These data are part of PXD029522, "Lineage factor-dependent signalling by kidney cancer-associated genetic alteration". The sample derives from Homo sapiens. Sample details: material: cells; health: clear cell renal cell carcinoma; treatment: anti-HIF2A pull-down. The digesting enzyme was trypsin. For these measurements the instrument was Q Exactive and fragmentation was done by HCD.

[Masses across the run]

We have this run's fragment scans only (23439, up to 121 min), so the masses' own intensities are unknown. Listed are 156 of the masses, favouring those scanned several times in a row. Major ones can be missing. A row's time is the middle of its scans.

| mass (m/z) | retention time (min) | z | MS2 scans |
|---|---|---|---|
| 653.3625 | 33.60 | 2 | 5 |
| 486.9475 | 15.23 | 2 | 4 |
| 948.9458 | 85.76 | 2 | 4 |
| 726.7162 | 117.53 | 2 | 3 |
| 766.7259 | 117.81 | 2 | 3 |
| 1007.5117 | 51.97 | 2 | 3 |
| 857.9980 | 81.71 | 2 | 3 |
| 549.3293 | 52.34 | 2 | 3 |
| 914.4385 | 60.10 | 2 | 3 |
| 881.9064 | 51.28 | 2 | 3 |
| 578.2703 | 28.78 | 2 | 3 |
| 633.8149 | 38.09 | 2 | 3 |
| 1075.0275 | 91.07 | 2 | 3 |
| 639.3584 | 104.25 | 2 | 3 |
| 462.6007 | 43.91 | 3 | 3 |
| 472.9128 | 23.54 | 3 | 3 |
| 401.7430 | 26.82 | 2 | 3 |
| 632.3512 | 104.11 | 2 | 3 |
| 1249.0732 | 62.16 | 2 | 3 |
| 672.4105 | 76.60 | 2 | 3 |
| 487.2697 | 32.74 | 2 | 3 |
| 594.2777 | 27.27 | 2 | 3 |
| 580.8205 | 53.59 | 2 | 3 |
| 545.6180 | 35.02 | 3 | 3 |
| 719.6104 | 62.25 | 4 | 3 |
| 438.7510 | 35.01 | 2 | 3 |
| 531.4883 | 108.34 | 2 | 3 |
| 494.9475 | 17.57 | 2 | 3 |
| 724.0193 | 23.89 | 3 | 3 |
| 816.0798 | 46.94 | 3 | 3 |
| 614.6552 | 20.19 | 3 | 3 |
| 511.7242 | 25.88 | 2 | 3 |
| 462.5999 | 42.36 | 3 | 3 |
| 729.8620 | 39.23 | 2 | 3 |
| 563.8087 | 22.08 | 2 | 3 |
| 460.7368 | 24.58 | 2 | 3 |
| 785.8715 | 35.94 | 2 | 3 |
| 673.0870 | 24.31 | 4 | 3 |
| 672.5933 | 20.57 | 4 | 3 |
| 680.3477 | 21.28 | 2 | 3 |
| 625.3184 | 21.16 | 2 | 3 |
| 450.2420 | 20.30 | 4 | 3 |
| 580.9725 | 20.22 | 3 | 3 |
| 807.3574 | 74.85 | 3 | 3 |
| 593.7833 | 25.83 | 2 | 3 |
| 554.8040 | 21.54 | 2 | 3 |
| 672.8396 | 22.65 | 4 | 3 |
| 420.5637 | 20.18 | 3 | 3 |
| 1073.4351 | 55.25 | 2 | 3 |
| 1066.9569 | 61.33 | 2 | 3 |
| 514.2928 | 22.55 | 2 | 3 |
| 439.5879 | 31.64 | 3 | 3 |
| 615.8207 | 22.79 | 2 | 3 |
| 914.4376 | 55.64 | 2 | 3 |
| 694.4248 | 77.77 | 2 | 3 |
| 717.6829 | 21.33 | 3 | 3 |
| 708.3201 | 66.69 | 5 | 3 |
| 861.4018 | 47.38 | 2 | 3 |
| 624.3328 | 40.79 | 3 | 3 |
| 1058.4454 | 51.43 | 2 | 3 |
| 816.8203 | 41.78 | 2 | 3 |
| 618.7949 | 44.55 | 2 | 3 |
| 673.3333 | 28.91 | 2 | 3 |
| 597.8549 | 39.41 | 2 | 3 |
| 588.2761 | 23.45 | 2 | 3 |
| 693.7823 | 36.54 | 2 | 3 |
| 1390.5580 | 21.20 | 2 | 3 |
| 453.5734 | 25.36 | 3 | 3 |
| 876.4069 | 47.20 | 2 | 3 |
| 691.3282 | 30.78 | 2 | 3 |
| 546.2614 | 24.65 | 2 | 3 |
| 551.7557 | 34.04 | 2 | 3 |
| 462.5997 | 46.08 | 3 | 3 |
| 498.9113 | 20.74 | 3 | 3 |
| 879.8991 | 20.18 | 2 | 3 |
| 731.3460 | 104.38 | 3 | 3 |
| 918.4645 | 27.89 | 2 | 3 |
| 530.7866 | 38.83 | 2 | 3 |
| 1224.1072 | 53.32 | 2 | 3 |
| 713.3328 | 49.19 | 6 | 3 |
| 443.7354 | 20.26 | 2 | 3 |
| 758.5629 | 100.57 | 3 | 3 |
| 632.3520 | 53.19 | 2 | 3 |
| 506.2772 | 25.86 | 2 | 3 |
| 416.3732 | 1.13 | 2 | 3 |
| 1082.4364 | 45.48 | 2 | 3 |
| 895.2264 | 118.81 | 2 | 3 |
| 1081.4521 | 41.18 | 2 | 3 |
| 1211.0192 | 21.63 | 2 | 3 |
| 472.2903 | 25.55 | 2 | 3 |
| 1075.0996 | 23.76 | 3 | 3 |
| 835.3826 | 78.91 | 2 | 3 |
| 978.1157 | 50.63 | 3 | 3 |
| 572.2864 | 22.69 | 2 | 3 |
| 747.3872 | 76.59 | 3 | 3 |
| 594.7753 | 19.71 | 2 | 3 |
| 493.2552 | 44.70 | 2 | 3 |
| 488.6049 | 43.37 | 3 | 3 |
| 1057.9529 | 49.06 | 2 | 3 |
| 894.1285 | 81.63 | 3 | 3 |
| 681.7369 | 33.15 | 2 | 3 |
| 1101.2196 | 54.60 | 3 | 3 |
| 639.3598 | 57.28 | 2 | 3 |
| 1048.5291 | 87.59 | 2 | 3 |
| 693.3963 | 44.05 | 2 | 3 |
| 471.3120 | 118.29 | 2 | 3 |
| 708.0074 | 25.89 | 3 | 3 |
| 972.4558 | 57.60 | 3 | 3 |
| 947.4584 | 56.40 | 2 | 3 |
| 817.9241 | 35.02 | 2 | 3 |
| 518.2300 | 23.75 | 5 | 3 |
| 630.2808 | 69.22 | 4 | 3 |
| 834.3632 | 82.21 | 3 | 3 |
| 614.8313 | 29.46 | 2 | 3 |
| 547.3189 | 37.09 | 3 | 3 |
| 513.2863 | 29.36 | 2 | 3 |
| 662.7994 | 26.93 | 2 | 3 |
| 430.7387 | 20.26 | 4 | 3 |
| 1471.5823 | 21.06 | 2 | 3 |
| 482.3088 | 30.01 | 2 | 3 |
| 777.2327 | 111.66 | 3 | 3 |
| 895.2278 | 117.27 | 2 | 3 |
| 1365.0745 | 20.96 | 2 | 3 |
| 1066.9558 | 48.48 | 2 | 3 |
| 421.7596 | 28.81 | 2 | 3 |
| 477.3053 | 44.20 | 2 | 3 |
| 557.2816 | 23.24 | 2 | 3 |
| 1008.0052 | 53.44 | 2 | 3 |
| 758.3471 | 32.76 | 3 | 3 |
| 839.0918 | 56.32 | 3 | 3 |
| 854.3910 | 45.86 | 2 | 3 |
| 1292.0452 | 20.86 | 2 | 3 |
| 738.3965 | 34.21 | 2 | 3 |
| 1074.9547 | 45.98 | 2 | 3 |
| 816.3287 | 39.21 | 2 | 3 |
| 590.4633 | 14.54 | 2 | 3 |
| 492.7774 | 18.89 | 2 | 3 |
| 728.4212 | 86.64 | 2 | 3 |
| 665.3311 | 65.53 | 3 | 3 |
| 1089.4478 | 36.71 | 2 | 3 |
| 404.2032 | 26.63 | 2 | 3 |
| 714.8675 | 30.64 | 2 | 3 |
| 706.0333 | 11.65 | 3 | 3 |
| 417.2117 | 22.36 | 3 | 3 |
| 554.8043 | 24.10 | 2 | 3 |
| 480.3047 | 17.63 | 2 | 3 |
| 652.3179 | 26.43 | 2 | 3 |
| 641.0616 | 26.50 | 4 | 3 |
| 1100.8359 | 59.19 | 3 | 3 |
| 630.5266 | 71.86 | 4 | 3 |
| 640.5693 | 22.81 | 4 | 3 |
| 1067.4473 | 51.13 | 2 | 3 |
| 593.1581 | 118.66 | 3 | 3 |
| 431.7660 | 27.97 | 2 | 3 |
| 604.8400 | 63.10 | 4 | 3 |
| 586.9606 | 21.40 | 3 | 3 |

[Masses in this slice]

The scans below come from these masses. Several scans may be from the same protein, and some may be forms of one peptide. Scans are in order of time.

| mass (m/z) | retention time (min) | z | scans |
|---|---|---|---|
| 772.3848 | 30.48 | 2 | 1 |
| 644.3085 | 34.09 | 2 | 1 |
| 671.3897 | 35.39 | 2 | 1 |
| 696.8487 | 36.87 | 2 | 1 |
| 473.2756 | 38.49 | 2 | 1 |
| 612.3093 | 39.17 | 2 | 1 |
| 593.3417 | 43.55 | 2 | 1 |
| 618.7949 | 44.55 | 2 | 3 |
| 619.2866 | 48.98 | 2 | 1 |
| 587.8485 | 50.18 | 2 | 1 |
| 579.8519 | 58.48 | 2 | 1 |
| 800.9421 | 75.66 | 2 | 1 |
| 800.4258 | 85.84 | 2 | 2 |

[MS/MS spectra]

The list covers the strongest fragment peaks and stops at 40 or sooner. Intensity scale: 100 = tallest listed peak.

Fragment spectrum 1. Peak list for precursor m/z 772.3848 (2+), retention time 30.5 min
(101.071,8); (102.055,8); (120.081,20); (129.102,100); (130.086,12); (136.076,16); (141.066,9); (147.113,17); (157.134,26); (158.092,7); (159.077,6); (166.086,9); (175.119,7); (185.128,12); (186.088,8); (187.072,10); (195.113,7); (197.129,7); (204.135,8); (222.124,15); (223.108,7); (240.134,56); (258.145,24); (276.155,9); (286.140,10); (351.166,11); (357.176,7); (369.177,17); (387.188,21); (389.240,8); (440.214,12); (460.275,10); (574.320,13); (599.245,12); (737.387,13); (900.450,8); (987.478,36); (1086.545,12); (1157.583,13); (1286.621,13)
Best candidate: EKEAVSYYNALEK
Chance of being right: 99%
Marked peaks:
147.113 → y(1) +K
276.155 → y(2) +E
389.240 → y(3) +L
460.275 → y(4) +A
574.320 → y(5) +N
737.387 → y(6) +Y
900.450 → y(7) +Y
987.478 → y(8) +S
1086.545 → y(9) +V
1157.583 → y(10) +A
1286.621 → y(11) +E
258.145 → b(2) +EK
387.188 → b(3) +E
129.102 → y(1)-H2O
130.086 → y(1)-NH3
240.134 → b(2)-H2O
369.177 → b(3)-H2O
440.214 → b(4)-H2O
102.055 → a(1)
157.134 → int(AL-CO)
158.092 → int(NA-CO)
185.128 → int(AL)
186.088 → int(NA)
136.076 → imm Y

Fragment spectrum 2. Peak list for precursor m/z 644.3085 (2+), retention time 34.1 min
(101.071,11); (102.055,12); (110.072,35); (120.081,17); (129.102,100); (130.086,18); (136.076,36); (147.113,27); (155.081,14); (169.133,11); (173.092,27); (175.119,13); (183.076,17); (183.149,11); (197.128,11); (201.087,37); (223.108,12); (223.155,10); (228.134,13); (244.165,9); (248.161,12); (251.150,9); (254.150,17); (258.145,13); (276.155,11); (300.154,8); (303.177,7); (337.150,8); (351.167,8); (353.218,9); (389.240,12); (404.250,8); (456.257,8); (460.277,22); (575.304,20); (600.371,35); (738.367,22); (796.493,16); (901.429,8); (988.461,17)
Relative to scan 1, the neutral mass is about 256.15 Da lighter. The peaks in common include scan 1's y(1), y(2), y(3) and y(4). Moved by the same mass: that scan's y(10) to 901.429 (y(7) here).
Best candidate: EAVSYYN(+0.98)ALEK
Chance of being right: 99%
Marked peaks:
147.113 → y(1) +K
276.155 → y(2) +E
389.240 → y(3) +L
460.277 → y(4) +A
575.304 → y(5) +N(+0.98)
738.367 → y(6) +Y
901.429 → y(7) +Y
988.461 → y(8) +S
201.087 → b(2) +EA
300.154 → b(3) +V
129.102 → y(1)-H2O
130.086 → y(1)-NH3
258.145 → y(2)-H2O
183.076 → b(2)-H2O
102.055 → a(1)
173.092 → a(2)
136.076 → imm Y

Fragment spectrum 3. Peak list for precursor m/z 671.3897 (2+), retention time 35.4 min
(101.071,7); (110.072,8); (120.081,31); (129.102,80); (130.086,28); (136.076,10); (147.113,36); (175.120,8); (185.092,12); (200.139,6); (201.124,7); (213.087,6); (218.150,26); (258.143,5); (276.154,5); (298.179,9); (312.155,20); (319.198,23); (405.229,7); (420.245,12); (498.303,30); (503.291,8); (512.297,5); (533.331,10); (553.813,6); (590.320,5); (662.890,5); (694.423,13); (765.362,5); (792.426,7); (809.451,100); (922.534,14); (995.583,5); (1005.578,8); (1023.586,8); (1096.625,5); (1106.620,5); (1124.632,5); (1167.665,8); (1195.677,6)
Best candidate: REVLPVDITTAK
Chance of being right: 99%
Marked peaks:
147.113 → y(1) +K
218.150 → y(2) +A
319.198 → y(3) +T
420.245 → y(4) +T
533.331 → y(5) +I
498.303 → b(4)
694.423 → b(6) +PV
809.451 → b(7) +D
405.229 → b(7)^2+
922.534 → b(8) +I
1023.586 → b(9) +T
512.297 → b(9)^2+
1124.632 → b(10) +T
1195.677 → b(11) +A
129.102 → y(1)-H2O
130.086 → y(1)-NH3
200.139 → y(2)-H2O
201.124 → y(2)-NH3
1167.665 → y(11)-H2O
792.426 → b(7)-NH3
1005.578 → b(9)-H2O
503.291 → b(9)-H2O^2+
1106.620 → b(10)-H2O
553.813 → b(10)-H2O^2+
995.583 → a(9)
312.155 → int(PVD)

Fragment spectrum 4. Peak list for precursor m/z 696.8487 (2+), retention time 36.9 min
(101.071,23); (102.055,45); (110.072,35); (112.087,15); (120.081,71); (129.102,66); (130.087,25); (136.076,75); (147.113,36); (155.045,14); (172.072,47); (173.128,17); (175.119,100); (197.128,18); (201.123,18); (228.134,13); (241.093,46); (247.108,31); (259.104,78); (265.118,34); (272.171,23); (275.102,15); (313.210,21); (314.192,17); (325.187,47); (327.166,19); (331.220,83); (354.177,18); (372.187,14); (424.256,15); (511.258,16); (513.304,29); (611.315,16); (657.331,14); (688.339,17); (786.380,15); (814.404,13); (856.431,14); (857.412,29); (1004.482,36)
Best candidate: GNSLFAEVEDRR
Chance of being right: 90%
Marked peaks:
175.119 → y(1) +R
331.220 → y(2) +R
511.258 → y(8)^2+
611.315 → y(10)^2+ +SL
172.072 → b(2) +GN
259.104 → b(3) +S
372.187 → b(4) +L
313.210 → y(2)-H2O
314.192 → y(2)-NH3
657.331 → y(5)-NH3
786.380 → y(6)-NH3
856.431 → y(7)-H2O
857.412 → y(7)-NH3
1004.482 → y(8)-NH3
155.045 → b(2)-NH3
241.093 → b(3)-H2O
354.177 → b(4)-H2O
688.339 → prec-NH3^2+
173.128 → int(SL-CO)
201.123 → int(SL)
102.055 → imm E
112.087 → imm R-NH3
120.081 → imm F

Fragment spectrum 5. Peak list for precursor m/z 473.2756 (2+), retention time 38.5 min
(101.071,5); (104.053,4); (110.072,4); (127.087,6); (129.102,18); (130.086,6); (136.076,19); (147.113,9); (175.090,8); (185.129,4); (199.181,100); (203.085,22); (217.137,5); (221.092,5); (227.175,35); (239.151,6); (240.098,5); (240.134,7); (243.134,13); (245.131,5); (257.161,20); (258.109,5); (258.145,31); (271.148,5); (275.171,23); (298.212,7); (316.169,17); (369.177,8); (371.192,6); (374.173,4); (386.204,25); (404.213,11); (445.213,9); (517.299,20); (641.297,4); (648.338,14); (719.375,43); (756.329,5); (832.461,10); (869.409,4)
Best candidate: LLAMLEQK
Chance of being right: 99%
Marked peaks:
147.113 → y(1) +K
275.171 → y(2) +Q
404.213 → y(3) +E
517.299 → y(4) +L
648.338 → y(5) +M
719.375 → y(6) +A
832.461 → y(7) +L
227.175 → b(2) +LL
298.212 → b(3) +A
129.102 → y(1)-H2O
130.086 → y(1)-NH3
257.161 → y(2)-H2O
258.145 → y(2)-NH3
386.204 → y(3)-H2O
199.181 → a(2)
175.090 → int(AM-CO)
185.129 → int(LA)
203.085 → int(AM)
217.137 → int(ML-CO)
240.098 → int(EQ-H2O)
243.134 → int(LE)
245.131 → int(ML)
258.109 → int(EQ)
316.169 → int(LAM)
371.192 → int(LEQ)
374.173 → int(MLE)
445.213 → int(AMLE)
101.071 → imm Q
104.053 → imm M

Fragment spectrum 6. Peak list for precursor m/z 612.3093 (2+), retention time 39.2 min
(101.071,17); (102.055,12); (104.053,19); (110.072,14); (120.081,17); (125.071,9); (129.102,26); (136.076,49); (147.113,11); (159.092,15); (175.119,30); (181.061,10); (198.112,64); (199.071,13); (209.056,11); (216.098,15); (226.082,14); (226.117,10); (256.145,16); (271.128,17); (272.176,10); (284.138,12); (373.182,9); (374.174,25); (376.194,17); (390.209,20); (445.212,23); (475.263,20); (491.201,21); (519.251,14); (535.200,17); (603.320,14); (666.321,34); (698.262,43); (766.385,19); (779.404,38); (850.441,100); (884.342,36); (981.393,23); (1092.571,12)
Best candidate: MK(+114.03)ALFESQR
Chance of being right: 90%
Marked peaks:
175.119 → y(1) +R
390.209 → y(3) +SQ
519.251 → y(4) +E
666.321 → y(5) +F
779.404 → y(6) +L
850.441 → y(7) +A
1092.571 → y(8) +K(+114.03)
374.174 → b(2) +MK(+114.03)
445.212 → b(3) +A
373.182 → y(3)-NH3
101.071 → imm Q
102.055 → imm E
104.053 → imm M
120.081 → imm F

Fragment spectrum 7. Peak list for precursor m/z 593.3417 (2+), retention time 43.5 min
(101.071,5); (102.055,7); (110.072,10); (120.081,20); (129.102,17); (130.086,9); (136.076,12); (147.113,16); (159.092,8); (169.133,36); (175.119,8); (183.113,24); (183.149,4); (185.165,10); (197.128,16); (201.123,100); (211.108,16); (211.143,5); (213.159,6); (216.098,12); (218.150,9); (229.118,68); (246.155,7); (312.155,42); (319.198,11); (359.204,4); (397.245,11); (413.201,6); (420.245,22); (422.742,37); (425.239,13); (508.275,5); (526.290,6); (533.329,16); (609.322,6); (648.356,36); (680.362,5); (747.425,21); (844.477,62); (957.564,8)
Relative to scan 3, this peptide measures about 156.10 Da lighter. Recurring here: scan 3's y(1), y(2), y(3), y(4) and y(5).
Best candidate: EVLPVDITTAK
Chance of being right: 99%
Marked peaks:
147.113 → y(1) +K
218.150 → y(2) +A
319.198 → y(3) +T
420.245 → y(4) +T
533.329 → y(5) +I
648.356 → y(6) +D
747.425 → y(7) +V
844.477 → y(8) +P
422.742 → y(8)^2+
957.564 → y(9) +L
229.118 → b(2) +EV
129.102 → y(1)-H2O
130.086 → y(1)-NH3
211.108 → b(2)-H2O
102.055 → a(1)
201.123 → a(2)
169.133 → int(PV-CO)
183.149 → int(LP-CO)
185.165 → int(VL-CO)
197.128 → int(PV)
211.143 → int(LP)
213.159 → int(VL)
312.155 → int(PVD)
425.239 → int(LPVD)
526.290 → int(PVDIT)

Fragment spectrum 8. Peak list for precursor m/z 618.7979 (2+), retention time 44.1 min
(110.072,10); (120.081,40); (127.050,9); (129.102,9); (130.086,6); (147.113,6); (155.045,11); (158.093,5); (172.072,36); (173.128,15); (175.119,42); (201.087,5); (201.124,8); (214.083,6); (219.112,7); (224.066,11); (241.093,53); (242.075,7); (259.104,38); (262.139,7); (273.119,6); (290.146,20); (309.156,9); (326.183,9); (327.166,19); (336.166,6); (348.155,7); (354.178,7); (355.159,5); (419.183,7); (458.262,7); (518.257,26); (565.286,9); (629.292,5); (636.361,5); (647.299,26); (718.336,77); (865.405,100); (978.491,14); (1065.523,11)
Compared with scan 4, the neutral mass is about 156.10 Da lighter. The peaks in common include scan 4's b(2), b(3) and y(1).
Best candidate: GNSLFAEVEDR
Chance of being right: 99%
Marked peaks:
175.119 → y(1) +R
290.146 → y(2) +D
518.257 → y(4) +VE
647.299 → y(5) +E
718.336 → y(6) +A
865.405 → y(7) +F
978.491 → y(8) +L
1065.523 → y(9) +S
172.072 → b(2) +GN
259.104 → b(3) +S
158.093 → y(1)-NH3
273.119 → y(2)-NH3
629.292 → y(5)-H2O
155.045 → b(2)-NH3
241.093 → b(3)-H2O
242.075 → b(3)-NH3
354.178 → b(4)-H2O
355.159 → b(4)-NH3
173.128 → int(SL-CO)
201.087 → int(AE)
201.124 → int(SL)
219.112 → int(FA)
348.155 → int(FAE)
120.081 → imm F

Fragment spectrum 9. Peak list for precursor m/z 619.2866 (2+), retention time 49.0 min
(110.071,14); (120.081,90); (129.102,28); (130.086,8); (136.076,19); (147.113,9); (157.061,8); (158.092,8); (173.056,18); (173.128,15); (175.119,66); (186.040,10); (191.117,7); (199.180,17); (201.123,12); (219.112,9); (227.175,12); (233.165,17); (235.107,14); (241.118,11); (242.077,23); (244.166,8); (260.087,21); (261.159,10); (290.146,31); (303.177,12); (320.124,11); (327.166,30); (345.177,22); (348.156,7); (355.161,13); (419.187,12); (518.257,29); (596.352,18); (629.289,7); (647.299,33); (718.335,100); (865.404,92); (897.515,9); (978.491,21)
Against scan 8, this peptide measures about 0.98 Da heavier. The peaks in common include scan 8's y(1), y(2), y(4), y(5), y(6), y(7) and y(8). Moved by the same mass: scan 8's b(3) to 260.087.
Best candidate: GN(+0.98)SLFAEVEDR
Chance of being right: 98%
Marked peaks:
175.119 → y(1) +R
290.146 → y(2) +D
419.187 → y(3) +E
518.257 → y(4) +V
647.299 → y(5) +E
718.335 → y(6) +A
865.404 → y(7) +F
978.491 → y(8) +L
173.056 → b(2) +GN(+0.98)
260.087 → b(3) +S
158.092 → y(1)-NH3
629.289 → y(5)-H2O
242.077 → b(3)-H2O
355.161 → b(4)-H2O
173.128 → int(SL-CO)
191.117 → int(FA-CO)
201.123 → int(SL)
219.112 → int(FA)
233.165 → int(LF-CO)
261.159 → int(LF)
348.156 → int(FAE)
120.081 → imm F

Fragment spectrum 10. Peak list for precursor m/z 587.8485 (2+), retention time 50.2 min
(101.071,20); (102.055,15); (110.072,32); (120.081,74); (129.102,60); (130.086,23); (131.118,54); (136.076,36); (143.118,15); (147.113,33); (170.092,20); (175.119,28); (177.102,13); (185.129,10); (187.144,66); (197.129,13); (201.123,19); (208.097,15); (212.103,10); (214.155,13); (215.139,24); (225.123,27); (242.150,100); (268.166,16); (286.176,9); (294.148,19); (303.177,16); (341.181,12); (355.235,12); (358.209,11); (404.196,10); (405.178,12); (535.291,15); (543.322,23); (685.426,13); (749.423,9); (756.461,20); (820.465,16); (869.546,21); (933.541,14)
Best candidate: LQIATLLQM(+15.99)K
Chance of being right: 99%
Marked peaks:
147.113 → y(1) +K
294.148 → y(2) +M(+15.99)
535.291 → y(4) +LQ
749.423 → y(6) +TL
820.465 → y(7) +A
933.541 → y(8) +I
242.150 → b(2) +LQ
355.235 → b(3) +I
129.102 → y(1)-H2O
130.086 → y(1)-NH3
358.209 → y(3)-CH4SO
404.196 → y(3)-H2O
405.178 → y(3)-NH3
685.426 → y(6)-CH4SO
756.461 → y(7)-CH4SO
869.546 → y(8)-CH4SO
225.123 → b(2)-NH3
214.155 → a(2)
268.166 → int(IAT-H2O)
286.176 → int(IAT)
101.071 → imm Q

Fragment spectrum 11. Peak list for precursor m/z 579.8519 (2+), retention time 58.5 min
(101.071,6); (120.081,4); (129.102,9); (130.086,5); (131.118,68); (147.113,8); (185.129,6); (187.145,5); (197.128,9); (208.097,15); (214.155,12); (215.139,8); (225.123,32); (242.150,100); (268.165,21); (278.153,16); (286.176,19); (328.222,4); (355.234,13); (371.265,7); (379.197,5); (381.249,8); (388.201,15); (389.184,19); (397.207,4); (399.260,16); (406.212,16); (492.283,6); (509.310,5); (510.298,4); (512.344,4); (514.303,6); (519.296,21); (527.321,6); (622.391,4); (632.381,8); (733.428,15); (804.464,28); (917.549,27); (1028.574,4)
Relative to scan 10, this peptide measures about 15.99 Da lighter. Recurring here: that scan's b(2), b(3) and y(1). Shifted by that mass: that scan's y(2) to 278.153, y(4) to 519.296, y(6) to 733.428, y(7) to 804.464, y(8) to 917.549.
Best candidate: LQIATLLQMK
Chance of being right: 99%
Marked peaks:
147.113 → y(1) +K
278.153 → y(2) +M
406.212 → y(3) +Q
519.296 → y(4) +L
632.381 → y(5) +L
733.428 → y(6) +T
804.464 → y(7) +A
917.549 → y(8) +I
242.150 → b(2) +LQ
355.234 → b(3) +I
527.321 → b(5) +AT
129.102 → y(1)-H2O
130.086 → y(1)-NH3
388.201 → y(3)-H2O
389.184 → y(3)-NH3
1028.574 → y(9)-NH3
514.303 → y(9)-H2O^2+
225.123 → b(2)-NH3
509.310 → b(5)-H2O
510.298 → b(5)-NH3
622.391 → b(6)-H2O
214.155 → a(2)
185.129 → int(IA)
187.145 → int(TL-CO)
197.128 → int(TL-H2O)
215.139 → int(TL)
268.165 → int(IAT-H2O)
286.176 → int(IAT)
328.222 → int(TLL)
399.260 → int(IATL)
101.071 → imm Q

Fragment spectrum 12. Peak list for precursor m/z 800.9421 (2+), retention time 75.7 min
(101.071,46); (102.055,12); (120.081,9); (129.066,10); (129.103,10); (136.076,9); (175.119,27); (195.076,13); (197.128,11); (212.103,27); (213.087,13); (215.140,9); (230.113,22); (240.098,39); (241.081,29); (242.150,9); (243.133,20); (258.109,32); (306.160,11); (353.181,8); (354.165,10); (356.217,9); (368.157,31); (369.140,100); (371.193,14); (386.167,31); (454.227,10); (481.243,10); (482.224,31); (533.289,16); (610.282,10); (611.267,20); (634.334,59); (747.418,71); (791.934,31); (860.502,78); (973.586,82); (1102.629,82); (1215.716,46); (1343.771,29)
Best candidate: QEQLELLITNLMR
Chance of being right: 99%
Marked peaks:
175.119 → y(1) +R
306.160 → y(2) +M
533.289 → y(4) +NL
634.334 → y(5) +T
747.418 → y(6) +I
860.502 → y(7) +L
973.586 → y(8) +L
1102.629 → y(9) +E
1215.716 → y(10) +L
1343.771 → y(11) +Q
258.109 → b(2) +QE
386.167 → b(3) +Q
240.098 → b(2)-H2O
241.081 → b(2)-NH3
368.157 → b(3)-H2O
369.140 → b(3)-NH3
481.243 → b(4)-H2O
482.224 → b(4)-NH3
610.282 → b(5)-H2O
611.267 → b(5)-NH3
101.071 → a(1)
230.113 → a(2)
791.934 → prec-H2O^2+
197.128 → int(IT-H2O)
215.140 → int(IT)
242.150 → int(QL)
243.133 → int(LE)
353.181 → int(EQL-H2O)
356.217 → int(LEL)
371.193 → int(EQL)
102.055 → imm E

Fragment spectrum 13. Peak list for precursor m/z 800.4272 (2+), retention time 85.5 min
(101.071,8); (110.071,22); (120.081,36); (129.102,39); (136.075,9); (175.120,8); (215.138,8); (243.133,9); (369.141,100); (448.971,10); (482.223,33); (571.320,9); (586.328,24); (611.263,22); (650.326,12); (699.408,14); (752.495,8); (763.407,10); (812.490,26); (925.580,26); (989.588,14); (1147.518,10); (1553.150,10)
Best candidate: (-17.03)-QEQLELLITNLM(+15.99)R
Chance of being right: 99%
Marked peaks:
175.120 → y(1) +R
650.326 → y(5)
763.407 → y(6) +I
989.588 → y(8) +LL
369.141 → b(3) +(-17.03)-QEQ
482.223 → b(4) +L
611.263 → b(5) +E
586.328 → y(5)-CH4SO
699.408 → y(6)-CH4SO
925.580 → y(8)-CH4SO
215.138 → int(IT)
243.133 → int(LE)
101.071 → imm Q

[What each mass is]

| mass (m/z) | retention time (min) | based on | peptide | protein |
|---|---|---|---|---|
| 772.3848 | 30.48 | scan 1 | EKEAVSYYNALEK | SPDL1 |
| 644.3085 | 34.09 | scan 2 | EAVSYYN(+0.98)ALEK | SPDL1 |
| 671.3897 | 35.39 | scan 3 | REVLPVDITTAK | SPDL1 |
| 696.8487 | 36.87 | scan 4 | GNSLFAEVEDRR | SPDL1 |
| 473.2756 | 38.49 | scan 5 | LLAMLEQK | SPDL1 |
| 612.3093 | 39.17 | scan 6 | MK(+114.03)ALFESQR | SPDL1 |
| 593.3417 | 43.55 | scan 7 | EVLPVDITTAK | SPDL1 |
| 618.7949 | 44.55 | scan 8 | GNSLFAEVEDR | SPDL1 |
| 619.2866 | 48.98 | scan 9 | GN(+0.98)SLFAEVEDR | SPDL1 |
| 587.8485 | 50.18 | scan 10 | LQIATLLQM(+15.99)K | SPDL1 |
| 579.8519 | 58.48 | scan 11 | LQIATLLQMK | SPDL1 |
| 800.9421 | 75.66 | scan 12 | QEQLELLITNLMR | SPDL1 |
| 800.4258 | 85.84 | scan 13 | (-17.03)-QEQLELLITNLM(+15.99)R | SPDL1 |

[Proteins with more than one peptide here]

- Scans 1, 2, 3, 4, 5, 6, 7, 8, 9, 10, 11, 12 and 13: 10 peptides of Protein Spindly (SPDL1, Q96EA4). These scans cover residues 191-203, 216-228, 254-265, 298-307, 319-326, 394-402 and 453-464 of its 605 residues.